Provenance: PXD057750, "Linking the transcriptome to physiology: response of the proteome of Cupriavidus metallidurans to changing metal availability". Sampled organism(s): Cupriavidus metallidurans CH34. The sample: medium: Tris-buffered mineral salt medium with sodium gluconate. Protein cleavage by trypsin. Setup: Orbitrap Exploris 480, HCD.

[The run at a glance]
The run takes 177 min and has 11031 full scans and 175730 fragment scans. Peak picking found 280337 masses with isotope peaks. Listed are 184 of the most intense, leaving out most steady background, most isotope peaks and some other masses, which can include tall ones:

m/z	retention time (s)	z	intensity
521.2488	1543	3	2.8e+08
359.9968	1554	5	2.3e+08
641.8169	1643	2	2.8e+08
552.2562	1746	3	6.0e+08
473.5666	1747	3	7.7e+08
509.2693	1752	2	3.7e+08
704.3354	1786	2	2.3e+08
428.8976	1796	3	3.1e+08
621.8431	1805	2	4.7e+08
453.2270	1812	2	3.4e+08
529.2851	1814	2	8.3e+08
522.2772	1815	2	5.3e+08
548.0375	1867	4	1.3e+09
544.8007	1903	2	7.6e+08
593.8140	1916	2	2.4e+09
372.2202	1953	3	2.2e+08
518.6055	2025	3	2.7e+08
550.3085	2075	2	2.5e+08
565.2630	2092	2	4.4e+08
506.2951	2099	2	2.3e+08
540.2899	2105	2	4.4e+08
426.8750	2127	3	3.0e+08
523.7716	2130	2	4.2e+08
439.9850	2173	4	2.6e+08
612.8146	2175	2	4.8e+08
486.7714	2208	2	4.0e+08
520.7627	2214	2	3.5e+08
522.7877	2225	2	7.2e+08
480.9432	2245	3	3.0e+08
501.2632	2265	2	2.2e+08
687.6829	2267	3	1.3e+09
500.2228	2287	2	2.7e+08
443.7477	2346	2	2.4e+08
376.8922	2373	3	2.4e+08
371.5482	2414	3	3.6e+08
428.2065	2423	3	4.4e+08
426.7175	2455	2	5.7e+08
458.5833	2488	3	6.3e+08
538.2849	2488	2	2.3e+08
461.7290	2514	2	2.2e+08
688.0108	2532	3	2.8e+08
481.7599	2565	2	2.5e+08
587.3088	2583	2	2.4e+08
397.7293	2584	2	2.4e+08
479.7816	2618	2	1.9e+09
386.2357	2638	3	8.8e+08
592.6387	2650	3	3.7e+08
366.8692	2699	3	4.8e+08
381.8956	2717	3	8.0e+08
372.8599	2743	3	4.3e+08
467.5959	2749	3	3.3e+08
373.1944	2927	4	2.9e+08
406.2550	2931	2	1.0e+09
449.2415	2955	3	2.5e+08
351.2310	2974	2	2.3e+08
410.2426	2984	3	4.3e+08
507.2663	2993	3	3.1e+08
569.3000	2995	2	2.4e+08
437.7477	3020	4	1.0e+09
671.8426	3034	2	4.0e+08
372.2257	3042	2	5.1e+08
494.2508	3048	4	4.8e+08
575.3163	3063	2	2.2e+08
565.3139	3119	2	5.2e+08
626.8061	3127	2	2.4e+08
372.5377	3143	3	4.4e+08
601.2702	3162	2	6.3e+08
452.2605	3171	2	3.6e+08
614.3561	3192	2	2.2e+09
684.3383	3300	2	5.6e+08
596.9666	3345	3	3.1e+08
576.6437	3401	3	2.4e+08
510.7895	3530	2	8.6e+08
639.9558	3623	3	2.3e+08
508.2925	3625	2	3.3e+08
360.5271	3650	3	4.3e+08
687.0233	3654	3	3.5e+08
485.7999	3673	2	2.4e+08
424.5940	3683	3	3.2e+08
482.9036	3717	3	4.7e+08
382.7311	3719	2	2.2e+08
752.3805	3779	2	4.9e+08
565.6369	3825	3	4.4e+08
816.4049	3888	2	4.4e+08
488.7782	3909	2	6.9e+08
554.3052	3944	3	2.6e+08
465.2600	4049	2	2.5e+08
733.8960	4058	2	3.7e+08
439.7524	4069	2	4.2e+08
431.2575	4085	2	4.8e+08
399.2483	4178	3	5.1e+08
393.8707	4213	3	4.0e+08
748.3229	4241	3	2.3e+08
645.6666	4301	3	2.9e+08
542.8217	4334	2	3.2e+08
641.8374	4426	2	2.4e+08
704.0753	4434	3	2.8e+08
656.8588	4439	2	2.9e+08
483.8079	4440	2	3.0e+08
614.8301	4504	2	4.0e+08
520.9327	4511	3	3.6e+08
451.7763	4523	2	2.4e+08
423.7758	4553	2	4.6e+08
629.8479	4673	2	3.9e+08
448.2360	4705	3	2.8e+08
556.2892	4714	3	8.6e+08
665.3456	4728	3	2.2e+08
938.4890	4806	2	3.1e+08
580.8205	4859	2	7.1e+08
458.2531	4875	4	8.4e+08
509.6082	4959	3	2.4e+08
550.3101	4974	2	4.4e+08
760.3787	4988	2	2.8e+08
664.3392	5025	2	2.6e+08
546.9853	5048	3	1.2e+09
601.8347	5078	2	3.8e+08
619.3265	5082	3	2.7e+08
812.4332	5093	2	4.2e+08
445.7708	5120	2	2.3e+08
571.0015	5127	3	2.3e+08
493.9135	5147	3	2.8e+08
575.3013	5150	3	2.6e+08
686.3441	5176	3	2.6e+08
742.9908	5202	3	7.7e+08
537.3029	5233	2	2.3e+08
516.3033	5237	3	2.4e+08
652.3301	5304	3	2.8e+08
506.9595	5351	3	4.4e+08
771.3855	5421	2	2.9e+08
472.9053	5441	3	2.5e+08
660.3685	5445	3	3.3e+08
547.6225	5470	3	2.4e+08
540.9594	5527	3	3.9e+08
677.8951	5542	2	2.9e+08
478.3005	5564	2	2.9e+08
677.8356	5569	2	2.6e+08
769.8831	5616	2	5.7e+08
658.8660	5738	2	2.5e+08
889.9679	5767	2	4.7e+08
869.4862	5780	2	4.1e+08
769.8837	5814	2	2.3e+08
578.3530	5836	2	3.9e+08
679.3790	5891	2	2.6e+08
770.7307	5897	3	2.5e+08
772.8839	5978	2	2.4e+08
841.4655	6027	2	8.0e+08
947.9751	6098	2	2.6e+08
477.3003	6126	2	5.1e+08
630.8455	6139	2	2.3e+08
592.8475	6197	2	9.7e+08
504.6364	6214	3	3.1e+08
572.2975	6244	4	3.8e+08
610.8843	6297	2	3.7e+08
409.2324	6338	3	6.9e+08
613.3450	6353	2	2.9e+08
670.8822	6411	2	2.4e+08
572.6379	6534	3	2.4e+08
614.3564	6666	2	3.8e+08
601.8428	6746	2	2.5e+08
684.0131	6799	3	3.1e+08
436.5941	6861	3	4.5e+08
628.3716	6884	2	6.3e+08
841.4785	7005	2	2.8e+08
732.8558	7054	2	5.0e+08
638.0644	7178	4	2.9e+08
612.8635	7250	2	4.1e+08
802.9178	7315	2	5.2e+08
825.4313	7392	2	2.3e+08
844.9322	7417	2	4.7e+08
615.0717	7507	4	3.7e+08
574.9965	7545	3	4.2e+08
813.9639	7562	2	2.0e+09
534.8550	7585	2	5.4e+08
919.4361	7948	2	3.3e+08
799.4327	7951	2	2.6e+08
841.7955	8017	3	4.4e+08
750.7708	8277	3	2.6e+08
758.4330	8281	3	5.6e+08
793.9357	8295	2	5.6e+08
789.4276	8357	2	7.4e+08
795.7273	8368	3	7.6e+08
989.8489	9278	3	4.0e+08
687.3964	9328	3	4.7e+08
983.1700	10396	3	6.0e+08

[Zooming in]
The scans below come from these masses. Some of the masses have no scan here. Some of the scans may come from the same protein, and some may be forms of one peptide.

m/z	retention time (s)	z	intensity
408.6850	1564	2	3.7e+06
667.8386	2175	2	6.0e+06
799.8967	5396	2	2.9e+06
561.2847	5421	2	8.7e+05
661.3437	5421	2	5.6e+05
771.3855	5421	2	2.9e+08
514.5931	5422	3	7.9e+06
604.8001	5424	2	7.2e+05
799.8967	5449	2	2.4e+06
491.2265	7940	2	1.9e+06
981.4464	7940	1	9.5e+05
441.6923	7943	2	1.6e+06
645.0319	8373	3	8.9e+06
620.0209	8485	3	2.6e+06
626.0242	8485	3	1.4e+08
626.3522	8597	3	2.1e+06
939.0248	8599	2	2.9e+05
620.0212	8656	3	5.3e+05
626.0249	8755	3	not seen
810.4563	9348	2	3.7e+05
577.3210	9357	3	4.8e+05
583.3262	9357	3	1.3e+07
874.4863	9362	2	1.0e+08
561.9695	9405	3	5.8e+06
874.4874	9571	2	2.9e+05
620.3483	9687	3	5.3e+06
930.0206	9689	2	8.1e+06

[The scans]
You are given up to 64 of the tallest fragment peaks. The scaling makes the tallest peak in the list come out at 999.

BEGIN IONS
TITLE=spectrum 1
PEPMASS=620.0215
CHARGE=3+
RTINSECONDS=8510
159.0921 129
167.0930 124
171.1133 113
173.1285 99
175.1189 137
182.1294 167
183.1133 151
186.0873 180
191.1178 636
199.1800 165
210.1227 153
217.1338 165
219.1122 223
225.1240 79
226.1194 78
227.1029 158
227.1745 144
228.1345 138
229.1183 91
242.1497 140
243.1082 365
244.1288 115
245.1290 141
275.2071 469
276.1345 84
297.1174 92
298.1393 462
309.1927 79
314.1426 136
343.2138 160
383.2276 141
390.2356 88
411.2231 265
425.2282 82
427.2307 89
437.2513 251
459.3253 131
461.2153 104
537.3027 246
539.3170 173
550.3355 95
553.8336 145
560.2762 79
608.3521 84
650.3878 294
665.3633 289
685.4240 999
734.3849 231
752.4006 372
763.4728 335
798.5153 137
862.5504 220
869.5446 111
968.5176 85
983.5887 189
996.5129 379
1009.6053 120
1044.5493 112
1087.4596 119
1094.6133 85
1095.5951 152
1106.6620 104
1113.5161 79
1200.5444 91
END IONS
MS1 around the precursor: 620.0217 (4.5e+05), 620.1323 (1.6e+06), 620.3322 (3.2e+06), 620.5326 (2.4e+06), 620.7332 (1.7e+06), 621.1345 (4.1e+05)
Proposed peptide: QVVQLDS(-h2o)PFVLLFDKK
Assignment confidence: 45%
Not ruled out: QVVQLD(-h2o)SPFVLLFDKK - 40%
Localization is not certain.
Fragment ions (best match): 275.21 -> y(2) | 298.14 -> int LDS(-h2o) | 996.51 -> b(9) | 752.40 -> b(7) | 763.47 -> y(6) | 650.39 -> y(5) | 665.36 -> b(6)-H2O | 437.25 -> b(4)-H2O | 537.30 -> y(4) | 734.38 -> b(7)-H2O | 862.55 -> y(7) | 210.12 -> b(2)-H2O | 1095.60 -> b(10) | 553.83 -> y(9)++ | 228.13 -> b(2) | 1009.61 -> y(8) | 1106.66 -> y(9) | 550.34 -> b(5)-H2O | 390.24 -> y(3) | 968.52 -> a(9) | 309.19 -> b(3)-H2O

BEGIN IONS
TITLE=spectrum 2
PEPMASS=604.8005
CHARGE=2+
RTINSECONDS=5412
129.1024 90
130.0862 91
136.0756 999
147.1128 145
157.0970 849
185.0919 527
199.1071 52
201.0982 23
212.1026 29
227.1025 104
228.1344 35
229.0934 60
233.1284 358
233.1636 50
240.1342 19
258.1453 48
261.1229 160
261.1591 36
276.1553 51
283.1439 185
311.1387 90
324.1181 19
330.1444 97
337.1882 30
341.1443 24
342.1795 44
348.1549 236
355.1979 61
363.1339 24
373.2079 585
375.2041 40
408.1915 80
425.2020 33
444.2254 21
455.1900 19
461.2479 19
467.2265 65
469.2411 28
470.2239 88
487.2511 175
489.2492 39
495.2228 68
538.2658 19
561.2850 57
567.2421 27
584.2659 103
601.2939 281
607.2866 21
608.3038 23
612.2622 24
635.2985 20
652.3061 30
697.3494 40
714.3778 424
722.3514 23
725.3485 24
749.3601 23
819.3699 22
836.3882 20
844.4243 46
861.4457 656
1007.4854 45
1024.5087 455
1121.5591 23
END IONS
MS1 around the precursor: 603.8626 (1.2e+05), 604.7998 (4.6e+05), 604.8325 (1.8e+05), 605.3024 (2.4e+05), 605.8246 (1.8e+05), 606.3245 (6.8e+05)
Proposed peptide: SPYFINNPEK
Assignment confidence: 99%
Fragment ions: 136.08 -> Y immonium | 157.10 -> a(2) | 861.45 -> y(7) | 373.21 -> y(3) | 185.09 -> b(2) | 1024.51 -> y(8) | 714.38 -> y(6) | 233.13 -> int PY-CO | 601.29 -> y(5) | 348.15 -> b(3) | 283.14 -> int YF-CO | 487.25 -> y(4) | 261.12 -> int PY | 147.11 -> y(1) | 227.10 -> int PE | 584.27 -> y(5)-NH3 | 330.14 -> b(3)-H2O | 130.09 -> y(1)-NH3 | 311.14 -> int YF | 129.10 -> y(1)-H2O | 470.22 -> y(4)-NH3 | 408.19 -> int PYF | 495.22 -> b(4) | 467.23 -> a(4) | 355.20 -> y(3)-H2O | 229.09 -> int NN | 561.29 -> y(9)++ | 199.11 -> int PE-CO | 276.16 -> y(2) | 233.16 -> int FI-CO | 258.15 -> y(2)-H2O | 844.42 -> y(7)-NH3 | 1007.49 -> y(8)-NH3 | 342.18 -> int INN | 697.35 -> y(6)-NH3 | 375.20 -> int FIN | 261.16 -> int FI | 228.13 -> int IN | 212.10 -> int NP | 469.24 -> y(4)-H2O | 341.14 -> int NPE | 722.35 -> b(6) | 608.30 -> b(5) | 749.36 -> int PYFINN | 1121.56 -> y(9) | 201.10 -> int NN-CO | 819.37 -> b(7)-NH3 | 836.39 -> b(7) | 455.19 -> int NNPE | 538.27 -> int YFIN

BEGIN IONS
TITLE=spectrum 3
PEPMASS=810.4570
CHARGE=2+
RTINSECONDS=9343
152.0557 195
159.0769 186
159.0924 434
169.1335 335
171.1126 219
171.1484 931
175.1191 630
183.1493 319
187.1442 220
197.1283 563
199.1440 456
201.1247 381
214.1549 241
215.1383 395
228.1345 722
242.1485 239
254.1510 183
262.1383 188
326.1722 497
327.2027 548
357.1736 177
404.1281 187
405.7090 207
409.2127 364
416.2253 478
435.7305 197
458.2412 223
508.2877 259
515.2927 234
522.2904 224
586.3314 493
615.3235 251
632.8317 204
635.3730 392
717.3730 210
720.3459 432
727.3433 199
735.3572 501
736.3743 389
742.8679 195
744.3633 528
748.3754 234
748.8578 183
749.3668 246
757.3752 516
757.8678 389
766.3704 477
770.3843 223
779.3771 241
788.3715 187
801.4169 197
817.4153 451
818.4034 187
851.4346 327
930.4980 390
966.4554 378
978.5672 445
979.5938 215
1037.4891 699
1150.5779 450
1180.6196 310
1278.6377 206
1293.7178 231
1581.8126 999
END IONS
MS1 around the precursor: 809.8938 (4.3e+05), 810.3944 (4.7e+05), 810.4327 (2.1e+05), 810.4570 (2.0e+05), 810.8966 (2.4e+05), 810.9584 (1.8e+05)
Proposed peptide: VVQLDSPFVLLFDK
Assignment confidence: 99%
Fragment ions: 171.15 -> a(2) | 327.20 -> b(3) | 199.14 -> b(2) | 978.57 -> y(8) | 635.37 -> y(5) | 409.21 -> y(3) | 1180.62 -> y(10) | 1293.72 -> y(11) | 522.29 -> y(4) | 262.14 -> y(2)

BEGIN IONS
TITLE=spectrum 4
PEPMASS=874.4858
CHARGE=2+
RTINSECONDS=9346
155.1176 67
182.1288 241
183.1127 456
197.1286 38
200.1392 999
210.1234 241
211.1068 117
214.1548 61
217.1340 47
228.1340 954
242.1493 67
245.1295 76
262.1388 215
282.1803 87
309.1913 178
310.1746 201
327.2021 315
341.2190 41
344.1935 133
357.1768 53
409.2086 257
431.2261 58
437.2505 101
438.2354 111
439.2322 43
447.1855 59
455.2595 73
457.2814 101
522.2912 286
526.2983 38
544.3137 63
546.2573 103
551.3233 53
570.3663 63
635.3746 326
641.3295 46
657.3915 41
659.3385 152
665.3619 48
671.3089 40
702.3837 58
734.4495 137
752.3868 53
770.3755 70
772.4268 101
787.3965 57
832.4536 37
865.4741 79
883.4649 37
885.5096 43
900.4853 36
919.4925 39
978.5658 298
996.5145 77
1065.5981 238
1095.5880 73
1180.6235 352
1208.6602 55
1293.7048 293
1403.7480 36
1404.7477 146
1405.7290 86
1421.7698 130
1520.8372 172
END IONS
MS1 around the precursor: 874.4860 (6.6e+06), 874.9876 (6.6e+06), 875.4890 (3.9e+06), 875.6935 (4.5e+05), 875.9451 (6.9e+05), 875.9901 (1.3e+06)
Relative to scan 3, this peptide measures about 128.06 Da heavier. Shared peaks include that scan's y(2), y(3), y(4), y(5), y(8), y(10) and y(11). Shifted by that mass: scan 3's b(2) to 327.20 (b(3) here), b(3) to 455.26 (b(4) here).
Proposed peptide: QVVQLDSPFVLLFDK
Assignment confidence: 99%
Fragment ions: 200.14 -> a(2) | 228.13 -> b(2) | 1180.62 -> y(10) | 635.37 -> y(5) | 327.20 -> b(3) | 978.57 -> y(8) | 1293.70 -> y(11) | 522.29 -> y(4) | 409.21 -> y(3) | 210.12 -> b(2)-H2O | 1065.60 -> y(9) | 262.14 -> y(2) | 310.17 -> b(3)-NH3 | 309.19 -> b(3)-H2O | 1520.84 -> y(13) | 1404.75 -> y(12)-NH3 | 734.45 -> y(6) | 344.19 -> int PFV | 1421.77 -> y(12) | 211.11 -> b(2)-NH3 | 438.24 -> b(4)-NH3 | 457.28 -> int PFVL | 437.25 -> b(4)-H2O | 865.47 -> parent-H2O++ | 996.51 -> b(9)-H2O | 245.13 -> int PF | 455.26 -> b(4) | 1095.59 -> b(10)-H2O | 242.15 -> int QL | 570.37 -> int PFVLL | 214.15 -> int QL-CO | 447.19 -> int DSPF | 431.23 -> int SPFV | 702.38 -> y(12)-H2O++ | 1208.66 -> b(11)-H2O | 551.32 -> b(5)-NH3 | 752.39 -> b(7)-H2O | 357.18 -> int QLD | 665.36 -> b(6)-H2O | 217.13 -> int PF-CO | 341.22 -> int VQL | 1403.75 -> y(12)-H2O

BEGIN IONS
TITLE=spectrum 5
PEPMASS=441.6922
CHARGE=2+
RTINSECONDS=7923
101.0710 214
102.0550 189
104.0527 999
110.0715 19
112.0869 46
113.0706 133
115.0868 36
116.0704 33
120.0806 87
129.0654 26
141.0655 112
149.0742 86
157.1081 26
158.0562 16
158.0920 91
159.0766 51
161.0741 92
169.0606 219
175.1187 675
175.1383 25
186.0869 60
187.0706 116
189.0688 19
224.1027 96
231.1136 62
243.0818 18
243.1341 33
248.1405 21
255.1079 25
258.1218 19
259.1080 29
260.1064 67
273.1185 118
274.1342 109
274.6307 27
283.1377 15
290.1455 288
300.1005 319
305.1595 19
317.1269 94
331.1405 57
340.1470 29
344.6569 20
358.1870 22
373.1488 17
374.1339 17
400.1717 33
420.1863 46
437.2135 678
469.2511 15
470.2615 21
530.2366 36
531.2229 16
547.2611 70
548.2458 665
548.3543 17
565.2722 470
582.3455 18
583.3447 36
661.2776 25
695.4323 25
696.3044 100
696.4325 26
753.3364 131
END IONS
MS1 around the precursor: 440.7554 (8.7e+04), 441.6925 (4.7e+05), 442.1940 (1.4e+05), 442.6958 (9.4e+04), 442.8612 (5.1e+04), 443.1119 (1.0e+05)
Proposed peptide: EGMQFDR
Assignment confidence: 99%
Fragment ions: 104.05 -> M immonium | 437.21 -> y(3) | 175.12 -> y(1) | 548.25 -> y(4)-NH3 | 565.27 -> y(4) | 300.10 -> b(3)-H2O | 290.15 -> y(2) | 169.06 -> b(2)-H2O | 101.07 -> Q immonium | 102.06 -> a(1) | 753.34 -> y(6) | 273.12 -> y(2)-NH3 | 187.07 -> b(2) | 274.13 -> y(4)-H2O++ | 317.13 -> int GMQ | 161.07 -> int GM-CO | 158.09 -> y(1)-NH3 | 120.08 -> F immonium | 547.26 -> y(4)-H2O | 260.11 -> int MQ | 159.08 -> a(2) | 112.09 -> R-NH3 immonium | 420.19 -> y(3)-NH3 | 340.15 -> y(5)-NH3++ | 157.11 -> y(1)-H2O | 189.07 -> int GM | 283.14 -> y(4)++

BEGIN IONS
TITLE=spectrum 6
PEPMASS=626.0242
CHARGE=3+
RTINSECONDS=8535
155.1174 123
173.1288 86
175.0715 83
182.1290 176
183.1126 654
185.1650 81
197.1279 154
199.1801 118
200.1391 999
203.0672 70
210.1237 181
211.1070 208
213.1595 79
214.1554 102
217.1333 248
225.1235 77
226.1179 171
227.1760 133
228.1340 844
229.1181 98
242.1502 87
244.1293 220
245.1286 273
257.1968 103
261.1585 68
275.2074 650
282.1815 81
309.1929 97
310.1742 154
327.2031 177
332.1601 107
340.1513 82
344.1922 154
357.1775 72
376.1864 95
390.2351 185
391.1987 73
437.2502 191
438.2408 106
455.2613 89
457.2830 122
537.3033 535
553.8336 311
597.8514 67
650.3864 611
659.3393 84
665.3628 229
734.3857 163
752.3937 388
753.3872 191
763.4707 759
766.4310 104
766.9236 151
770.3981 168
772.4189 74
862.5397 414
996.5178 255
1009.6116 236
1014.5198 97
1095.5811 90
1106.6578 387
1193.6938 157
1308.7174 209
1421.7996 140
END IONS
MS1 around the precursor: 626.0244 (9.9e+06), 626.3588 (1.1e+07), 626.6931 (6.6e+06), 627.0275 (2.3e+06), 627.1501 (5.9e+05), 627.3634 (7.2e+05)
Compared with scan 4, the neutral mass is about 128.09 Da heavier. Shared peaks include that scan's b(2), b(3) and b(4). Shifted by that mass: scan 4's y(2) to 390.24 (y(3) here), y(3) to 537.30 (y(4) here), y(4) to 650.39 (y(5) here), y(5) to 763.47 (y(6) here), y(6) to 862.54 (y(7) here).
Proposed peptide: QVVQLDSPFVLLFDKK
Assignment confidence: 99%
Fragment ions: 200.14 -> a(2) | 228.13 -> b(2) | 763.47 -> y(6) | 275.21 -> y(2) | 650.39 -> y(5) | 537.30 -> y(4) | 862.54 -> y(7) | 752.39 -> b(7)-H2O | 1106.66 -> y(9) | 553.83 -> y(9)++ | 245.13 -> int PF | 996.52 -> b(9)-H2O | 217.13 -> int PF-CO | 1009.61 -> y(8) | 665.36 -> b(6)-H2O | 244.13 -> int DK | 1308.72 -> y(11) | 211.11 -> b(2)-NH3 | 437.25 -> b(4)-H2O | 390.24 -> y(3) | 210.12 -> b(2)-H2O | 327.20 -> b(3) | 770.40 -> b(7) | 1193.69 -> y(10) | 310.17 -> b(3)-NH3 | 766.92 -> y(13)-NH3++ | 1421.80 -> y(12) | 227.18 -> int LL | 457.28 -> int PFVL | 199.18 -> int LL-CO | 332.16 -> int SPF | 766.43 -> y(13)-H2O++ | 257.20 -> y(2)-H2O | 214.16 -> int QL-CO | 229.12 -> int LD | 1014.52 -> b(9) | 309.19 -> b(3)-H2O | 376.19 -> int LFD | 1095.58 -> b(10)-H2O | 455.26 -> b(4) | 242.15 -> int QL | 175.07 -> int DS-CO | 185.17 -> int VL-CO | 213.16 -> int VL | 391.20 -> int FDK | 357.18 -> int QLD | 203.07 -> int DS | 261.16 -> int LF

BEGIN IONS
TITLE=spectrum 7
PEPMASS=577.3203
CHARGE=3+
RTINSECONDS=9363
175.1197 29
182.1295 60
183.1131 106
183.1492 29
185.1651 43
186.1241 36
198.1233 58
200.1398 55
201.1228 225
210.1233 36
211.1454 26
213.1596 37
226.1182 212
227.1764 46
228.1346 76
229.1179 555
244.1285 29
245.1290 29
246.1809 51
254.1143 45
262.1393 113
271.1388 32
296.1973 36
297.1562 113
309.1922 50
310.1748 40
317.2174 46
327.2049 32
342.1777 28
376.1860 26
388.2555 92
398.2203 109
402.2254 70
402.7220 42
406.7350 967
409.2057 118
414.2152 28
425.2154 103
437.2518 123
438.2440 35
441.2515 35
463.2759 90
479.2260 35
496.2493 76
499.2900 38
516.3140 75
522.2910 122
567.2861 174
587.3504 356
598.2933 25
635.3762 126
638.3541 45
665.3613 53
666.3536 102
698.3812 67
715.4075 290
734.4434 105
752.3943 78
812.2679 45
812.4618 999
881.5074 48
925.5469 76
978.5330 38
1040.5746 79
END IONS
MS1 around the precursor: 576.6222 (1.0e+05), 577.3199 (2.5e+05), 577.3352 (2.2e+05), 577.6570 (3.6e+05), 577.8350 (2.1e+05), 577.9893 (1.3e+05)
Relative to scan 4, the neutral mass is about 18.02 Da lighter. Recurring here: that scan's b(2), b(3), y(2), y(3), y(4), y(5) and y(6).
Proposed peptide: QVVQLDS(-h2o)PFVLLFDK
Assignment confidence: 60%
Not ruled out: QVVQLD(-h2o)SPFVLLFDK - 30%
Localization is not certain.
Fragment ions (best match): 635.38 -> y(5) | 437.25 -> b(4)-H2O | 522.29 -> y(4) | 409.21 -> y(3) | 262.14 -> y(2) | 734.44 -> y(6) | 666.35 -> b(6)-NH3 | 752.39 -> b(7) | 228.13 -> b(2) | 200.14 -> a(2) | 665.36 -> b(6)-H2O | 309.19 -> b(3)-H2O | 881.51 -> y(7) | 638.35 -> y(11)++ | 310.17 -> b(3)-NH3 | 210.12 -> b(2)-H2O | 441.25 -> y(7)++ | 327.20 -> b(3) | 244.13 -> y(2)-H2O

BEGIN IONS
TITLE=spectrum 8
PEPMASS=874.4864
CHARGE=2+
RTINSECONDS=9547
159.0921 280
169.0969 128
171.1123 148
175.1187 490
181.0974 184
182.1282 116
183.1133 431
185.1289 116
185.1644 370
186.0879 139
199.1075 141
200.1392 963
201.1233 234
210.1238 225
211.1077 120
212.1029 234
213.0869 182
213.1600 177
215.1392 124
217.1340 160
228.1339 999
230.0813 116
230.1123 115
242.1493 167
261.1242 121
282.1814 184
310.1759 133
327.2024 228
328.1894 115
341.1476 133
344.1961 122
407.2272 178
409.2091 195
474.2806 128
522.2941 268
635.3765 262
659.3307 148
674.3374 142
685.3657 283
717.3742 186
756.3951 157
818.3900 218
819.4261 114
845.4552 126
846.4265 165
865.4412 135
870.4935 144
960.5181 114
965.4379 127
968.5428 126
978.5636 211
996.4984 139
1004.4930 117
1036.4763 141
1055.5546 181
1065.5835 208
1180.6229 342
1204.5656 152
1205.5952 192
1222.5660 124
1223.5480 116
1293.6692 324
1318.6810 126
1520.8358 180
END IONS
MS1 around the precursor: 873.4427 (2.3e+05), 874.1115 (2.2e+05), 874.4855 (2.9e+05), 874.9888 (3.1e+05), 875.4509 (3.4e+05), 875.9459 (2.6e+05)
The same precursor as scan 4, but 3 min later. Recurring here: that scan's b(2), b(3), y(3), y(4), y(5), y(8), y(10) and y(13).
Proposed peptide: QVVQLDSPFVLLFDK
Assignment confidence: 99%
Fragment ions: 228.13 -> b(2) | 200.14 -> a(2) | 1180.62 -> y(10) | 522.29 -> y(4) | 635.38 -> y(5) | 327.20 -> b(3) | 210.12 -> b(2)-H2O | 978.56 -> y(8) | 409.21 -> y(3) | 1520.84 -> y(13) | 310.18 -> b(3)-NH3 | 344.20 -> int PFV | 211.11 -> b(2)-NH3

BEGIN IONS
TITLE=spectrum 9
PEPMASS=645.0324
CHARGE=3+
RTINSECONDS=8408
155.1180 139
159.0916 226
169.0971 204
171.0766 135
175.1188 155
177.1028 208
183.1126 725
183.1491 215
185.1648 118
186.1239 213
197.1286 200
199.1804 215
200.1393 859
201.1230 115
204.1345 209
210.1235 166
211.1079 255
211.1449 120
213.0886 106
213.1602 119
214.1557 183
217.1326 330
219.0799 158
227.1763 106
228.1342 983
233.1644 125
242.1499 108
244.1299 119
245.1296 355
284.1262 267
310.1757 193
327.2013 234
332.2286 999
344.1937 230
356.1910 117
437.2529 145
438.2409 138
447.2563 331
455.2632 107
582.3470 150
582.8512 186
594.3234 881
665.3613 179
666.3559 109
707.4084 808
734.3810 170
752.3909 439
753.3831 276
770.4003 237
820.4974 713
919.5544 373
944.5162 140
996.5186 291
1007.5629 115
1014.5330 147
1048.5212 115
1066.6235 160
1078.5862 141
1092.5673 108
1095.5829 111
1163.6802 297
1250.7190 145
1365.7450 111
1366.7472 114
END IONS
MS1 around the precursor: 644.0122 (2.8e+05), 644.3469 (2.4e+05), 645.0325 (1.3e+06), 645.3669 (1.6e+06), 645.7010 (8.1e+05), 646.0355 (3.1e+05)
Against scan 6, the neutral mass is about 57.02 Da heavier. The peaks in common include that scan's b(2), b(3), b(4), b(7) and b(9). Shifted by that mass: scan 6's y(2) to 332.23, y(3) to 447.26, y(4) to 594.32, y(5) to 707.41, y(6) to 820.50.
Proposed peptide: QVVQLDSPFVLLFDKK(cam)
Assignment confidence: 75%
Fragment ions: 332.23 -> y(2) | 228.13 -> b(2) | 594.32 -> y(4) | 200.14 -> a(2) | 707.41 -> y(5) | 820.50 -> y(6) | 752.39 -> b(7)-H2O | 919.55 -> y(7) | 245.13 -> int PF | 447.26 -> y(3) | 217.13 -> int PF-CO | 1163.68 -> y(9) | 996.52 -> b(9)-H2O | 753.38 -> b(7)-NH3 | 211.11 -> b(2)-NH3 | 770.40 -> b(7) | 327.20 -> b(3) | 199.18 -> int LL-CO | 186.12 -> y(1)-H2O | 204.13 -> y(1) | 310.18 -> b(3)-NH3 | 582.85 -> y(9)++ M+1 | 214.16 -> int QL-CO | 665.36 -> b(6)-H2O | 210.12 -> b(2)-H2O | 1066.62 -> y(8) | 582.35 -> y(9)++ | 1014.53 -> b(9) | 1250.72 -> y(10) | 437.25 -> b(4)-H2O | 438.24 -> b(4)-NH3 | 213.16 -> int VL | 244.13 -> int DK | 185.16 -> int VL-CO | 1366.75 -> y(11) M+1 | 1095.58 -> b(10)-H2O | 1365.75 -> y(11) | 666.36 -> b(6)-NH3 | 242.15 -> int QL | 455.26 -> b(4) | 227.18 -> int LL

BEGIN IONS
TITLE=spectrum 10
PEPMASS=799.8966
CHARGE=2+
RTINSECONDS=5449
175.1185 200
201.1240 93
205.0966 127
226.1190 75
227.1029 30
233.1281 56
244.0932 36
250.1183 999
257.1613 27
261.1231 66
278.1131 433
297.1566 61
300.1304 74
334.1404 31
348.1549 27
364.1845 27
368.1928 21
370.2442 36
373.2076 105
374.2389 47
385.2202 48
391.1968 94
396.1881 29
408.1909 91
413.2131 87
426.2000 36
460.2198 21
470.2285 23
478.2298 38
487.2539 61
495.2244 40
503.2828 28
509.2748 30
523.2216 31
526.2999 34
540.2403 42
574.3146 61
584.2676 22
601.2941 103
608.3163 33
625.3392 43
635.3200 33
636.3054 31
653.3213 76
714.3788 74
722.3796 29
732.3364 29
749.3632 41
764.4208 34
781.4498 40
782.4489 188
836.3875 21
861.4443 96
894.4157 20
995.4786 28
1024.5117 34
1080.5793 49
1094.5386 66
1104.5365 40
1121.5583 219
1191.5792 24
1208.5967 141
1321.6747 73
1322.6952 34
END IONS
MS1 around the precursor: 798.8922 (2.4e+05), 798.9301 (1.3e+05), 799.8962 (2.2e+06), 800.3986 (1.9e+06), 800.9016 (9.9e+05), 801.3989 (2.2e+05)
Against scan 2, this peptide measures about 390.19 Da heavier. Recurring here: scan 2's y(3), y(4), y(5), y(6), y(7), y(8) and y(9).
Proposed peptide: (cam)-GYLSPYFINNPEK
Assignment confidence: 70%
Fragment ions: 250.12 -> a(2) | 278.11 -> b(2) | 1121.56 -> y(9) | 1208.60 -> y(10) | 373.21 -> y(3) | 601.29 -> y(5) | 861.44 -> y(7) | 391.20 -> b(3) | 201.12 -> int LS | 408.19 -> int PYF | 714.38 -> y(6) | 1321.67 -> y(11) | 261.12 -> int PY | 1094.54 -> b(9)-H2O | 487.25 -> y(4) | 233.13 -> int PY-CO | 749.36 -> int PYFINN | 1104.54 -> y(9)-NH3 | 495.22 -> int SPYF | 478.23 -> b(4) | 1024.51 -> y(8) | 635.32 -> int PYFIN | 227.10 -> int PE | 348.15 -> int SPY | 364.18 -> int YLS | 1191.58 -> y(10)-NH3 | 470.23 -> y(4)-NH3 | 584.27 -> y(5)-NH3 | 460.22 -> b(4)-H2O

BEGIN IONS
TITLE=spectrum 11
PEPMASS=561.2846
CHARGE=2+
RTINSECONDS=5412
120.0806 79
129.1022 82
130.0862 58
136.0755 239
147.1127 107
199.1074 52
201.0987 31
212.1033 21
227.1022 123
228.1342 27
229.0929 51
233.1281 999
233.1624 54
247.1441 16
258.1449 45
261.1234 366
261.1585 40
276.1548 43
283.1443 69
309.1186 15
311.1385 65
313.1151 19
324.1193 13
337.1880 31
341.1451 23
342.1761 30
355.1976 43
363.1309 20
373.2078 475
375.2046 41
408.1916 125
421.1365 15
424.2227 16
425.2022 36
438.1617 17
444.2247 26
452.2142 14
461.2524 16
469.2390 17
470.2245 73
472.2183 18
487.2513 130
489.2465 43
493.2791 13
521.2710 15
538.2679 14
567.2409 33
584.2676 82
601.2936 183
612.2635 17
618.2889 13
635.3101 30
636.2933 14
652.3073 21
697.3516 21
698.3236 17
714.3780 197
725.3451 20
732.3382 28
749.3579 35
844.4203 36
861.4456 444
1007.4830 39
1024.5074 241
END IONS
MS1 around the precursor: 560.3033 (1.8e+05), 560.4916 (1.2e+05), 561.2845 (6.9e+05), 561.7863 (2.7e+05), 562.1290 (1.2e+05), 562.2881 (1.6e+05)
Compared with scan 2, this peptide measures about 87.03 Da lighter. Recurring here: that scan's y(1), y(2), y(3), y(4), y(5), y(6), y(7) and y(8). Moved by the same mass: scan 2's b(3) to 261.12 (b(2) here), b(4) to 408.19 (b(3) here), b(5) to 521.27 (b(4) here), b(7) to 749.36 (b(6) here).
Proposed peptide: PYFINNPEK
Assignment confidence: 99%
Fragment ions: 233.13 -> a(2) | 373.21 -> y(3) | 861.45 -> y(7) | 261.12 -> b(2) | 1024.51 -> y(8) | 136.08 -> Y immonium | 714.38 -> y(6) | 601.29 -> y(5) | 487.25 -> y(4) | 408.19 -> b(3) | 227.10 -> int PE | 147.11 -> y(1) | 584.27 -> y(5)-NH3 | 129.10 -> y(1)-H2O | 120.08 -> F immonium | 470.22 -> y(4)-NH3 | 283.14 -> int YF-CO | 311.14 -> int YF | 130.09 -> y(1)-NH3 | 233.16 -> int FI-CO | 199.11 -> int PE-CO | 229.09 -> int NN | 258.14 -> y(2)-H2O | 355.20 -> y(3)-H2O | 276.15 -> y(2) | 489.25 -> int FINN | 375.20 -> int FIN | 261.16 -> int FI | 1007.48 -> y(8)-NH3 | 844.42 -> y(7)-NH3 | 749.36 -> b(6) | 201.10 -> int NN-CO | 342.18 -> int INN | 732.34 -> b(6)-NH3 | 228.13 -> int IN | 341.15 -> int NPE | 212.10 -> int NP | 697.35 -> y(6)-NH3 | 469.24 -> y(4)-H2O | 424.22 -> int YFI | 521.27 -> b(4) | 538.27 -> int YFIN | 618.29 -> b(5)-NH3 | 493.28 -> a(4)

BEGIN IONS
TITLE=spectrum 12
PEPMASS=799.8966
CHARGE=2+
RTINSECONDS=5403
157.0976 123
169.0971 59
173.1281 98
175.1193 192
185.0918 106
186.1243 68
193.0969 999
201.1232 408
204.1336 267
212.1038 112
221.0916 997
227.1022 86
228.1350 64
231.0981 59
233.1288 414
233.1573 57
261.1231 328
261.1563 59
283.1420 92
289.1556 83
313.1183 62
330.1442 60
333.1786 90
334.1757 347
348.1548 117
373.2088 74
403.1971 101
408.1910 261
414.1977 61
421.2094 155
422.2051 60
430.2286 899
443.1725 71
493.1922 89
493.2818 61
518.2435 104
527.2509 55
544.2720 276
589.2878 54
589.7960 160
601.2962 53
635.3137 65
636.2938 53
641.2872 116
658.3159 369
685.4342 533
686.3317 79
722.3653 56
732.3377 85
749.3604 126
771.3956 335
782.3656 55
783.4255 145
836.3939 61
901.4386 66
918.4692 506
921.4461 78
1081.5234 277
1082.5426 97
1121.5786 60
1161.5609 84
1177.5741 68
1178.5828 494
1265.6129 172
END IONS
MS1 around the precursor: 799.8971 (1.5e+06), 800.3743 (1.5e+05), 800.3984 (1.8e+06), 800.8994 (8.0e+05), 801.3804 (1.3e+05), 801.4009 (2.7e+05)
Proposed peptide: GYLSPYFINNPEK(cam)
Assignment confidence: 75%
Fragment ions: 193.10 -> a(2) | 221.09 -> b(2) | 430.23 -> y(3) | 918.47 -> y(7) | 1178.58 -> y(9) | 233.13 -> int PY-CO | 201.12 -> int LS | 658.32 -> y(5) | 334.18 -> b(3) | 771.40 -> y(6) | 261.12 -> int PY | 1081.52 -> y(8) | 544.27 -> y(4) | 204.13 -> y(1) | 408.19 -> int PYF | 1265.61 -> y(10) | 589.80 -> y(9)++ | 421.21 -> b(4) | 749.36 -> int PYFINN | 157.10 -> int SP-CO | 348.15 -> int SPY | 641.29 -> y(5)-NH3 | 212.10 -> int NP | 185.09 -> int SP | 403.20 -> b(4)-H2O | 173.13 -> int LS-CO | 333.18 -> y(2) | 227.10 -> int PE | 1161.56 -> y(9)-NH3 | 186.12 -> y(1)-H2O | 901.44 -> y(7)-NH3 | 635.31 -> int PYFIN | 228.14 -> int IN | 330.14 -> int SPY-H2O | 527.25 -> y(4)-NH3

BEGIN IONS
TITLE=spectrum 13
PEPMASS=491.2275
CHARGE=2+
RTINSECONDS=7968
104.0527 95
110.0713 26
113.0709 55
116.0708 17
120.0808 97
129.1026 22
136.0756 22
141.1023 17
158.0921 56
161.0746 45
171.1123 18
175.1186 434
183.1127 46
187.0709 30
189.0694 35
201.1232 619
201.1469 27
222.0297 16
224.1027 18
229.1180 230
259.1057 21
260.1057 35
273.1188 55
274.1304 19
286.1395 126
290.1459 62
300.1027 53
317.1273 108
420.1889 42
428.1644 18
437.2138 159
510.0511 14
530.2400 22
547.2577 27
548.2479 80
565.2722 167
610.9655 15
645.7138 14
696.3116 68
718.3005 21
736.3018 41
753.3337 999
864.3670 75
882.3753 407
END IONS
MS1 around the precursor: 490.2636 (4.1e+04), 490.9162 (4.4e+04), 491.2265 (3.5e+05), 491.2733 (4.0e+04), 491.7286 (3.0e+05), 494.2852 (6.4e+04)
Compared with scan 5, this peptide measures about 99.07 Da heavier. The peaks in common include scan 5's y(1), y(2), y(3), y(4) and y(6). Moved by the same mass: that scan's b(2) to 286.14 (b(3) here).
Proposed peptide: VEGMQFDR
Assignment confidence: 99%
Fragment ions: 753.33 -> y(6) | 201.12 -> a(2) | 175.12 -> y(1) | 882.38 -> y(7) | 229.12 -> b(2) | 565.27 -> y(4) | 437.21 -> y(3) | 286.14 -> b(3) | 317.13 -> int GMQ | 120.08 -> F immonium | 104.05 -> M immonium | 548.25 -> y(4)-NH3 | 864.37 -> y(7)-H2O | 696.31 -> y(5) | 290.15 -> y(2) | 158.09 -> y(1)-NH3 | 273.12 -> y(2)-NH3 | 161.07 -> int GM-CO | 420.19 -> y(3)-NH3 | 736.30 -> y(6)-NH3 | 260.11 -> int MQ | 189.07 -> int GM | 187.07 -> int EG | 547.26 -> y(4)-H2O

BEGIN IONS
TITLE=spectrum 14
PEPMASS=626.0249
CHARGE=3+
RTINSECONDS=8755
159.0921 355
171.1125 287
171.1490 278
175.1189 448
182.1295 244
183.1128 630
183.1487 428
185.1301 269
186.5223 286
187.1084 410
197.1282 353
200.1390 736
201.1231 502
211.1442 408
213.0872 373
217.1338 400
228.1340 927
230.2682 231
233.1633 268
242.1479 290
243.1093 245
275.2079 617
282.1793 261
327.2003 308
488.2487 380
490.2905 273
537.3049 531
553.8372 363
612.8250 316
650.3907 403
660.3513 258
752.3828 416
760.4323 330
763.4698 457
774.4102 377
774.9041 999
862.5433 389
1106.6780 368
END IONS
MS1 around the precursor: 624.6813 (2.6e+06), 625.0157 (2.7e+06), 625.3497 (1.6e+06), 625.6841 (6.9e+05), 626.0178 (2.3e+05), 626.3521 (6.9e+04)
Same precursor as scan 6, but 4 min later. Recurring here: that scan's b(3), y(2), y(4), y(5), y(6), y(7), y(9) and y(9)++.
Proposed peptide: QVVQLDSPFVLLFDKK
Assignment confidence: 99%
Fragment ions: 228.13 -> b(2) | 200.14 -> a(2) | 275.21 -> y(2) | 537.30 -> y(4) | 763.47 -> y(6) | 752.38 -> b(7)-H2O | 187.11 -> y(3)-NH3++ | 650.39 -> y(5) | 862.54 -> y(7) | 1106.68 -> y(9) | 553.84 -> y(9)++ | 327.20 -> b(3)

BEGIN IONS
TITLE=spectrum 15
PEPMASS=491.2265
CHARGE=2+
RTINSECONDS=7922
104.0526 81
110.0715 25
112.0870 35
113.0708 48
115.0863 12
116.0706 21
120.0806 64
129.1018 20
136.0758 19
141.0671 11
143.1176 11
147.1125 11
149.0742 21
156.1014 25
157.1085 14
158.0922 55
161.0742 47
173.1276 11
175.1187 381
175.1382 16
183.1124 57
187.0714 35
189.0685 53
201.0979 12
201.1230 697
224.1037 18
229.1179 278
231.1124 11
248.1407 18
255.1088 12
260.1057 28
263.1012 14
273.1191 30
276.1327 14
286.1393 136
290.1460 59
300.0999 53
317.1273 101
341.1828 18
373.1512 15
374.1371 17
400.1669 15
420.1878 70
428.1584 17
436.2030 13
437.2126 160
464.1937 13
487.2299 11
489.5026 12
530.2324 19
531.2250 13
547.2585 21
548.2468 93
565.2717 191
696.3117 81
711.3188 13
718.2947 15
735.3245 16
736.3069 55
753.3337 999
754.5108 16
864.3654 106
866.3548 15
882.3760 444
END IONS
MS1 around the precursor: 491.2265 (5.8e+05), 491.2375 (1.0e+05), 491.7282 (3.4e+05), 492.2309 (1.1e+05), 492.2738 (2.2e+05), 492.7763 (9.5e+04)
The same precursor as scan 13. The peaks in common include that scan's b(3), y(1), y(2), y(3), y(4), y(5), y(6) and y(7).
Proposed peptide: VEGMQFDR
Assignment confidence: 99%
Fragment ions: 753.33 -> y(6) | 201.12 -> a(2) | 882.38 -> y(7) | 175.12 -> y(1) | 229.12 -> b(2) | 565.27 -> y(4) | 437.21 -> y(3) | 286.14 -> b(3) | 864.37 -> y(7)-H2O | 317.13 -> int GMQ | 548.25 -> y(4)-NH3 | 104.05 -> M immonium | 696.31 -> y(5) | 420.19 -> y(3)-NH3 | 120.08 -> F immonium | 290.15 -> y(2) | 158.09 -> y(1)-NH3 | 736.31 -> y(6)-NH3 | 189.07 -> int GM | 161.07 -> int GM-CO | 187.07 -> int EG | 112.09 -> R-NH3 immonium | 273.12 -> y(2)-NH3 | 260.11 -> int MQ | 547.26 -> y(4)-H2O | 248.14 -> int QF-CO | 735.32 -> y(6)-H2O | 276.13 -> int QF | 157.11 -> y(1)-H2O | 263.10 -> int FD | 464.19 -> int GMQF

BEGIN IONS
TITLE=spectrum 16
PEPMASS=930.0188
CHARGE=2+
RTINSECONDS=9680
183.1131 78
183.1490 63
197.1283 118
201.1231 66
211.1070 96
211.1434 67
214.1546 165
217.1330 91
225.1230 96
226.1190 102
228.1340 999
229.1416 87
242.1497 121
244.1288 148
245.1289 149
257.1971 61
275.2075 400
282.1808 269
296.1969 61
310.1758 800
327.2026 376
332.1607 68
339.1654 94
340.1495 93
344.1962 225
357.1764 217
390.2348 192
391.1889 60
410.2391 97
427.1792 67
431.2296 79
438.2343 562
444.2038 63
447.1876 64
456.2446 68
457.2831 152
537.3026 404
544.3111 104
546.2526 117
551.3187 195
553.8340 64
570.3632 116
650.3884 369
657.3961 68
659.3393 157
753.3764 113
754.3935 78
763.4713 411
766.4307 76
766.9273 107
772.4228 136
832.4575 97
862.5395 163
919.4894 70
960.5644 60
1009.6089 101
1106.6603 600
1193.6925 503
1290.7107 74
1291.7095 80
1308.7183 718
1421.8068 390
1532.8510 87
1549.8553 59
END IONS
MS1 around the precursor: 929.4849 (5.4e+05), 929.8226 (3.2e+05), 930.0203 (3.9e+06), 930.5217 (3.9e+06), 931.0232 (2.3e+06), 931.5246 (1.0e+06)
Compared with scan 6, this peptide measures about 17.03 Da lighter. Recurring here: scan 6's y(6), y(7), y(8), y(9), y(9)++, y(10), y(11) and y(12). Shifted by that mass: scan 6's b(2) to 211.11, b(3) to 310.18, b(4) to 438.23, b(7) to 753.38.
Proposed peptide: (pyro)-QVVQLDSPFVLLFDKK
Assignment confidence: 99%
Fragment ions: 228.13 -> int VQ | 310.18 -> b(3) | 1308.72 -> y(11) | 1106.66 -> y(9) | 438.23 -> b(4) | 1193.69 -> y(10) | 763.47 -> y(6) | 537.30 -> y(4) | 275.21 -> y(2) | 1421.81 -> y(12) | 327.20 -> int VVQ | 650.39 -> y(5) | 282.18 -> a(3) | 344.20 -> int PFV | 357.18 -> int QLD | 551.32 -> b(5) | 390.23 -> y(3) | 214.15 -> int QL-CO | 862.54 -> y(7) | 457.28 -> int PFVL | 245.13 -> int PF | 244.13 -> int DK | 242.15 -> int QL | 570.36 -> int PFVLL | 753.38 -> b(7) | 766.93 -> y(13)-NH3++ | 1009.61 -> y(8) | 410.24 -> a(4) | 211.11 -> b(2) | 217.13 -> int PF-CO | 1291.71 -> y(11)-H2O M+1 | 431.23 -> int SPFV | 183.11 -> a(2) | 766.43 -> y(13)-H2O++ | 1290.71 -> y(11)-H2O | 332.16 -> int SPF | 456.24 -> int VQLD | 553.83 -> y(9)++ | 447.19 -> int DSPF | 257.20 -> y(2)-H2O | 1549.86 -> y(13)

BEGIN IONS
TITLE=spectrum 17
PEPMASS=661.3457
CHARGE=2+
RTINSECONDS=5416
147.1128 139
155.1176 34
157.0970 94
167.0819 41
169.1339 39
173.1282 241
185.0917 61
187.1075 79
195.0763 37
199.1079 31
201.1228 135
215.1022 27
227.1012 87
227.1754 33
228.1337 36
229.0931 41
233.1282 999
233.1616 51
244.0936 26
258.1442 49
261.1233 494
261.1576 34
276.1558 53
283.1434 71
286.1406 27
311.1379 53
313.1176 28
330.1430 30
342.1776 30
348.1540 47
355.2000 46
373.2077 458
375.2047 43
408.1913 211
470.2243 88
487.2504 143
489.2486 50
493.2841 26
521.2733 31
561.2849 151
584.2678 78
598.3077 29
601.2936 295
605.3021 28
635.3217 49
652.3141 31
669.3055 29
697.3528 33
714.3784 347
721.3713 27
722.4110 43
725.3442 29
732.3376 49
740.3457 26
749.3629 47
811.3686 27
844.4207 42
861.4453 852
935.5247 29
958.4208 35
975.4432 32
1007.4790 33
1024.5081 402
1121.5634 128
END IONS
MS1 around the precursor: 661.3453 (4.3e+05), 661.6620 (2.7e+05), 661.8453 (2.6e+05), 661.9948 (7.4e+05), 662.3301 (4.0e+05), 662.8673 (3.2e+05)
Against scan 2, the neutral mass is about 113.09 Da heavier. Recurring here: that scan's y(3), y(4), y(5), y(6), y(7), y(8), y(9) and y(9)++.
Proposed peptide: LSPYFINNPEK
Assignment confidence: 99%
Fragment ions: 233.13 -> int PY-CO | 861.45 -> y(7) | 261.12 -> int PY | 373.21 -> y(3) | 1024.51 -> y(8) | 714.38 -> y(6) | 601.29 -> y(5) | 173.13 -> a(2) | 408.19 -> int PYF | 561.28 -> y(9)++ | 487.25 -> y(4) | 147.11 -> y(1) | 201.12 -> b(2) | 1121.56 -> y(9) | 157.10 -> int SP-CO | 470.22 -> y(4)-NH3 | 227.10 -> int PE | 584.27 -> y(5)-NH3 | 283.14 -> int YF-CO | 185.09 -> int SP | 276.16 -> y(2) | 311.14 -> int YF | 489.25 -> int FINN | 635.32 -> int PYFIN | 258.14 -> y(2)-H2O | 348.15 -> int SPY | 749.36 -> int PYFINN | 355.20 -> y(3)-H2O | 375.20 -> int FIN | 844.42 -> y(7)-NH3 | 229.09 -> int NN | 167.08 -> int SP-H2O | 228.13 -> int IN | 261.16 -> int FI | 697.35 -> y(6)-NH3 | 1007.48 -> y(8)-NH3 | 199.11 -> int PE-CO | 521.27 -> int PYFI | 342.18 -> int INN | 330.14 -> int SPY-H2O

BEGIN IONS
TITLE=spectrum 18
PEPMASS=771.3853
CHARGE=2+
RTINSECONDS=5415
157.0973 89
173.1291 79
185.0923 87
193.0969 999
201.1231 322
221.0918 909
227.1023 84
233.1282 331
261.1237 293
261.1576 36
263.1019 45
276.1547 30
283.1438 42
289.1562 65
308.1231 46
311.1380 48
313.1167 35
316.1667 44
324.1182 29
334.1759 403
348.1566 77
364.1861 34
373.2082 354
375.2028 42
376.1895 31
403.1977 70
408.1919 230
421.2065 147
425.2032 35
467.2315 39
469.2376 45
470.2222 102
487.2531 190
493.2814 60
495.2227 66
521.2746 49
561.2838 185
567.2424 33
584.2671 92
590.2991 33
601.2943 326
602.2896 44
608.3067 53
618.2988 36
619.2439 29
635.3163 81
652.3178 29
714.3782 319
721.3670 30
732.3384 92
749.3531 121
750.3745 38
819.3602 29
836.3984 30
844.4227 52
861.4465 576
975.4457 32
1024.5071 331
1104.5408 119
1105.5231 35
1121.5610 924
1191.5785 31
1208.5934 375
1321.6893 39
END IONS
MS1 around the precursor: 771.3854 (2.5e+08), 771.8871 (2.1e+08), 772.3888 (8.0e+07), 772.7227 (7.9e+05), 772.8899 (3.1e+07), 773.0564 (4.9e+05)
Against scan 17, this peptide measures about 220.08 Da heavier. The two peak together, so the shorter may have broken off the longer in the ion source. Recurring here: that scan's y(3), y(4), y(5), y(6), y(7), y(8), y(9) and y(9)++. Moved by the same mass: that scan's b(2) to 421.21 (b(4) here).
Proposed peptide: GYLSPYFINNPEK
Assignment confidence: 99%
Fragment ions: 193.10 -> a(2) | 1121.56 -> y(9) | 221.09 -> b(2) | 861.45 -> y(7) | 334.18 -> b(3) | 1208.59 -> y(10) | 373.21 -> y(3) | 233.13 -> int PY-CO | 1024.51 -> y(8) | 601.29 -> y(5) | 201.12 -> int LS | 714.38 -> y(6) | 261.12 -> int PY | 408.19 -> int PYF | 487.25 -> y(4) | 561.28 -> y(9)++ | 421.21 -> b(4) | 1104.54 -> y(9)-NH3 | 470.22 -> y(4)-NH3 | 584.27 -> y(5)-NH3 | 157.10 -> int SP-CO | 185.09 -> int SP | 227.10 -> int PE | 635.32 -> int PYFIN | 173.13 -> int LS-CO | 348.16 -> int SPY | 403.20 -> b(4)-H2O | 495.22 -> int SPYF | 844.42 -> y(7)-NH3 | 521.27 -> int PYFI | 311.14 -> int YF | 469.24 -> y(4)-H2O | 316.17 -> b(3)-H2O | 283.14 -> int YF-CO | 375.20 -> int FIN | 1321.69 -> y(11) | 261.16 -> int FI | 364.19 -> int YLS | 276.15 -> y(2)

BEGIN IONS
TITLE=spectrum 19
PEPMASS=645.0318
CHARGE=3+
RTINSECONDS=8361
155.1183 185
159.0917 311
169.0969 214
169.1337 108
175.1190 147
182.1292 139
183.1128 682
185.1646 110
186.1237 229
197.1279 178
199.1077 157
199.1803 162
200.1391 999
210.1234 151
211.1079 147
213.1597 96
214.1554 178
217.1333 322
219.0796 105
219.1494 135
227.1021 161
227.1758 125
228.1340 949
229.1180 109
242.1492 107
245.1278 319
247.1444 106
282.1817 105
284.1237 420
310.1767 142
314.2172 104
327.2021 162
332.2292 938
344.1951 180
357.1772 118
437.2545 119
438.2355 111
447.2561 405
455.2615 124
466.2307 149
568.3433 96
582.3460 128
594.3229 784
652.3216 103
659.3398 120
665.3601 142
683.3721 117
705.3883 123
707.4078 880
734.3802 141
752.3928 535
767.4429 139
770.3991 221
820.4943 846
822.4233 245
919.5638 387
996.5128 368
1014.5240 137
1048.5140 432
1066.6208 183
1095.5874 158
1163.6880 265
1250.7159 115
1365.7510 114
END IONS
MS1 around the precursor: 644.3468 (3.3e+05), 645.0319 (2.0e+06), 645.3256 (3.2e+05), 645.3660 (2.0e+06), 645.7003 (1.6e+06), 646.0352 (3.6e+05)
Against scan 14, the neutral mass is about 57.02 Da heavier. The peaks in common include that scan's b(2) and b(3). Shifted by that mass: scan 14's y(2) to 332.23, y(4) to 594.32, y(5) to 707.41, y(6) to 820.49, y(7) to 919.56.
Proposed peptide: QVVQLDSPFVLLFDKK(cam)
Assignment confidence: 50%
Not ruled out: QVVQLDSPFVLLFDK(cam)K - 20%
Localization is not certain.
Fragment ions (best match): 200.14 -> a(2) | 228.13 -> b(2) | 332.23 -> y(2) | 707.41 -> y(5) | 820.49 -> y(6) | 594.32 -> y(4) | 752.39 -> b(7)-H2O | 447.26 -> y(3) | 919.56 -> y(7) | 996.51 -> b(9)-H2O | 217.13 -> int PF-CO | 245.13 -> int PF | 1163.69 -> y(9) | 186.12 -> y(1)-H2O | 770.40 -> b(7) | 1066.62 -> y(8) | 344.20 -> int PFV | 214.16 -> int QL-CO | 327.20 -> b(3) | 199.18 -> int LL-CO | 1095.59 -> b(10)-H2O | 210.12 -> b(2)-H2O | 211.11 -> b(2)-NH3 | 665.36 -> b(6)-H2O | 310.18 -> b(3)-NH3 | 1014.52 -> b(9) | 219.15 -> int FV-CO | 582.35 -> y(9)++ | 227.18 -> int LL | 455.26 -> b(4) | 437.25 -> b(4)-H2O | 357.18 -> int QLD | 683.37 -> b(6) | 1250.72 -> y(10) | 1365.75 -> y(11) | 438.24 -> b(4)-NH3 | 185.16 -> int VL-CO | 229.12 -> int LD | 242.15 -> int QL | 247.14 -> int FV | 314.22 -> y(2)-H2O | 568.34 -> b(5) | 213.16 -> int VL

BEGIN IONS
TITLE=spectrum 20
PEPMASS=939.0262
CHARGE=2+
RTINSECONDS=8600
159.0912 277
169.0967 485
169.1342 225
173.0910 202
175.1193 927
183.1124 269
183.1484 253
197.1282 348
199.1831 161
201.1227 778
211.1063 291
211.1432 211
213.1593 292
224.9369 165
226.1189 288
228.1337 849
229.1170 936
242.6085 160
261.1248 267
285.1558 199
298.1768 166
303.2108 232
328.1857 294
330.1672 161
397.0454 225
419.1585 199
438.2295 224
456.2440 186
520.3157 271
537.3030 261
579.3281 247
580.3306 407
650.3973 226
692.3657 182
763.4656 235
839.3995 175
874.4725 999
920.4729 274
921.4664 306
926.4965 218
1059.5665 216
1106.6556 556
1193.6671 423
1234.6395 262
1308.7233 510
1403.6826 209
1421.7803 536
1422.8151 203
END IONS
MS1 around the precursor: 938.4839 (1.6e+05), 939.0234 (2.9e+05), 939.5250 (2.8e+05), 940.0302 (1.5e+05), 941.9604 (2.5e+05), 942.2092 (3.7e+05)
Against scan 14, this peptide measures about 0.98 Da heavier. The peaks in common include scan 14's y(4), y(5), y(6) and y(9). Moved by the same mass: that scan's b(2) to 229.12, b(3) to 328.19.
Proposed peptide: Q(deam)VVQLDSPFVLLFDKK
Assignment confidence: 98%
Fragment ions: 229.12 -> b(2) | 201.12 -> a(2) | 1106.66 -> y(9) | 1421.78 -> y(12) | 1308.72 -> y(11) | 328.19 -> b(3) | 211.11 -> b(2)-H2O | 537.30 -> y(4) | 763.47 -> y(6) | 650.40 -> y(5) | 438.23 -> b(4)-H2O | 456.24 -> b(4)

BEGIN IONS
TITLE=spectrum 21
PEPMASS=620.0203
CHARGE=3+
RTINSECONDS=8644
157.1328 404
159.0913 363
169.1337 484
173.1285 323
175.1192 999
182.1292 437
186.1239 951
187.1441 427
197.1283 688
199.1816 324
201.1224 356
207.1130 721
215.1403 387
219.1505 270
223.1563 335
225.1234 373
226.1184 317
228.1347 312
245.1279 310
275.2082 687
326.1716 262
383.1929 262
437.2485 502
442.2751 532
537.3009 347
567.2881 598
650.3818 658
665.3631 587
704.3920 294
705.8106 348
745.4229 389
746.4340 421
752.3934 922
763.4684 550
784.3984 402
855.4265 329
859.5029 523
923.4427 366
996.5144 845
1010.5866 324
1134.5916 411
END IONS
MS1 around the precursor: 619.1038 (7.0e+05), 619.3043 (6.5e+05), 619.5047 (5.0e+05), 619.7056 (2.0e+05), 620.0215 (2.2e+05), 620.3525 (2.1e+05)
Proposed peptide: QVVQLDS(-h2o)PFVLLFDKK
Assignment confidence: 45%
Not ruled out: QVVQLD(-h2o)SPFVLLFDKK - 35%
Localization is not certain.
Fragment ions (best match): 752.39 -> b(7) | 996.51 -> b(9) | 275.21 -> y(2) | 650.38 -> y(5) | 665.36 -> b(6)-H2O | 763.47 -> y(6) | 437.25 -> b(4)-H2O | 746.43 -> y(6)-NH3 | 537.30 -> y(4) | 228.13 -> b(2)

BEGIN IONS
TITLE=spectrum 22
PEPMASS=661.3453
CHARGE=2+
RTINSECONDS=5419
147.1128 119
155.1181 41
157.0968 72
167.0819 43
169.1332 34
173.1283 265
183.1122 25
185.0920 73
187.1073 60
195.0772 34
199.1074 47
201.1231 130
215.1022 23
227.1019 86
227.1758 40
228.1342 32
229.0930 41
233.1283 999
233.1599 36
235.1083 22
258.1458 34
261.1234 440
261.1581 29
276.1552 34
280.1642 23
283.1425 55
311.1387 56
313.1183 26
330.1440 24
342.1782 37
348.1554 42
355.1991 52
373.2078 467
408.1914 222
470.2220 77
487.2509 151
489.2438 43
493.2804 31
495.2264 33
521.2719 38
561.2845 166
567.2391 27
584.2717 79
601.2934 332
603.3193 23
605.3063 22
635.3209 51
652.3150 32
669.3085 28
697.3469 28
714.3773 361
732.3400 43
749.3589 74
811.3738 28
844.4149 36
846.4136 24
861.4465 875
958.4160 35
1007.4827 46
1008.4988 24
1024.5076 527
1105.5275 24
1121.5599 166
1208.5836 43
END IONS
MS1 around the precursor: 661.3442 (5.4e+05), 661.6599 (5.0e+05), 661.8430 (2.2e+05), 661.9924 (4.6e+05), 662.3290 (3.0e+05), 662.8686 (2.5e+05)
Same precursor as scan 17 and at about the same time. Shared peaks include that scan's y(3), y(4), y(5), y(6), y(7), y(8), y(9) and y(9)++.
Proposed peptide: LSPYFINNPEK
Assignment confidence: 99%
Fragment ions: 233.13 -> int PY-CO | 861.45 -> y(7) | 1024.51 -> y(8) | 373.21 -> y(3) | 261.12 -> int PY | 714.38 -> y(6) | 601.29 -> y(5) | 173.13 -> a(2) | 408.19 -> int PYF | 1121.56 -> y(9) | 561.28 -> y(9)++ | 487.25 -> y(4) | 201.12 -> b(2) | 147.11 -> y(1) | 227.10 -> int PE | 584.27 -> y(5)-NH3 | 470.22 -> y(4)-NH3 | 749.36 -> int PYFINN | 185.09 -> int SP | 157.10 -> int SP-CO | 311.14 -> int YF | 283.14 -> int YF-CO | 355.20 -> y(3)-H2O | 635.32 -> int PYFIN | 199.11 -> int PE-CO | 1007.48 -> y(8)-NH3 | 489.24 -> int FINN | 167.08 -> int SP-H2O | 1208.58 -> y(10) | 348.16 -> int SPY | 229.09 -> int NN | 521.27 -> int PYFI | 342.18 -> int INN | 844.41 -> y(7)-NH3 | 258.15 -> y(2)-H2O | 276.16 -> y(2) | 495.23 -> int SPYF | 228.13 -> int IN | 261.16 -> int FI | 697.35 -> y(6)-NH3 | 183.11 -> b(2)-H2O | 330.14 -> int SPY-H2O | 280.16 -> b(3)-H2O

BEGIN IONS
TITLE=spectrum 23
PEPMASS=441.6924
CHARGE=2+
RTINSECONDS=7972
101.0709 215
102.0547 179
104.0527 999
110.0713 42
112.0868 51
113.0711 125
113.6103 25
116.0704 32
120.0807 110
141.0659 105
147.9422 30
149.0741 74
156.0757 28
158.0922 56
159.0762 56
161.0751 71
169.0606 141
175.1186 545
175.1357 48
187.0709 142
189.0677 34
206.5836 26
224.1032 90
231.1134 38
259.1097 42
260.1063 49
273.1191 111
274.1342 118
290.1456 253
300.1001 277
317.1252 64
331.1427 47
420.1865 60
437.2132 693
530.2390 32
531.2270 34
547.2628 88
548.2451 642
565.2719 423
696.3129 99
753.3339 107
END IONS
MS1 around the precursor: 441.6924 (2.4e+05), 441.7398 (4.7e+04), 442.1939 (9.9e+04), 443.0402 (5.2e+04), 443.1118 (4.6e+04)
The same precursor as scan 5. Recurring here: scan 5's b(2), y(1), y(2), y(3), y(4) and y(6).
Proposed peptide: EGMQFDR
Assignment confidence: 99%
Fragment ions: 104.05 -> M immonium | 437.21 -> y(3) | 548.25 -> y(4)-NH3 | 175.12 -> y(1) | 565.27 -> y(4) | 300.10 -> b(3)-H2O | 290.15 -> y(2) | 101.07 -> Q immonium | 102.05 -> a(1) | 187.07 -> b(2) | 169.06 -> b(2)-H2O | 274.13 -> y(4)-H2O++ | 273.12 -> y(2)-NH3 | 120.08 -> F immonium | 753.33 -> y(6) | 696.31 -> y(5) | 547.26 -> y(4)-H2O | 161.08 -> int GM-CO | 317.13 -> int GMQ | 420.19 -> y(3)-NH3 | 158.09 -> y(1)-NH3 | 159.08 -> a(2) | 112.09 -> R-NH3 immonium | 260.11 -> int MQ | 189.07 -> int GM

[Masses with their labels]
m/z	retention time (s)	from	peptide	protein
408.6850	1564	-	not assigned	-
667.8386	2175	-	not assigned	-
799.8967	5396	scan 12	GYLSPYFINNPEK(cam) (uncertain)	groEL, if the peptide is right
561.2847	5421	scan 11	PYFINNPEK	groEL
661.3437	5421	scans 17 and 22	LSPYFINNPEK	groEL
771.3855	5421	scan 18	GYLSPYFINNPEK	groEL
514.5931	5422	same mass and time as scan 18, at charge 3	GYLSPYFINNPEK	groEL
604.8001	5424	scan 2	SPYFINNPEK	groEL
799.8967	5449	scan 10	(cam)-GYLSPYFINNPEK (uncertain)	groEL, if the peptide is right
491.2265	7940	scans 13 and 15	VEGMQFDR	groEL
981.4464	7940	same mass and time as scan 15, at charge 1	VEGMQFDR	groEL
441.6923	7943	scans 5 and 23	EGMQFDR	groEL
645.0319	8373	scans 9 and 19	QVVQLDSPFVLLFDKK(cam) (uncertain)	groEL, if the peptide is right
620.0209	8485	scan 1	QVVQLDS(-h2o)PFVLLFDKK (site uncertain)	groEL
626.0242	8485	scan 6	QVVQLDSPFVLLFDKK	groEL
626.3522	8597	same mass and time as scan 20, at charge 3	Q(deam)VVQLDSPFVLLFDKK	groEL
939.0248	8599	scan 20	Q(deam)VVQLDSPFVLLFDKK	groEL
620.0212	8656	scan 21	QVVQLDS(-h2o)PFVLLFDKK (only a guess)	groEL, if the peptide is right
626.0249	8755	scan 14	QVVQLDSPFVLLFDKK	groEL
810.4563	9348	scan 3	VVQLDSPFVLLFDK	groEL
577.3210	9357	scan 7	QVVQLDS(-h2o)PFVLLFDK (site uncertain)	groEL
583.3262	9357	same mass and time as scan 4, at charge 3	QVVQLDSPFVLLFDK	groEL
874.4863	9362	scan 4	QVVQLDSPFVLLFDK	groEL
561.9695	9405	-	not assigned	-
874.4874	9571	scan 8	QVVQLDSPFVLLFDK	groEL
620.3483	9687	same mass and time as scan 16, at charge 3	(pyro)-QVVQLDSPFVLLFDKK	groEL
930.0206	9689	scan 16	(pyro)-QVVQLDSPFVLLFDKK	groEL

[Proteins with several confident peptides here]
- Scans 1, 2, 3, 4, 5, 6, 7, 8, 11, 13, 14, 15, 16, 17, 18, 20, 22 and 23: 9 peptides of Chaperonin GroEL (groEL, Q1LQS4). These scans cover residues 190-226 of its 547 residues. Scans 9, 10, 12, 19 and 21 may belong here too.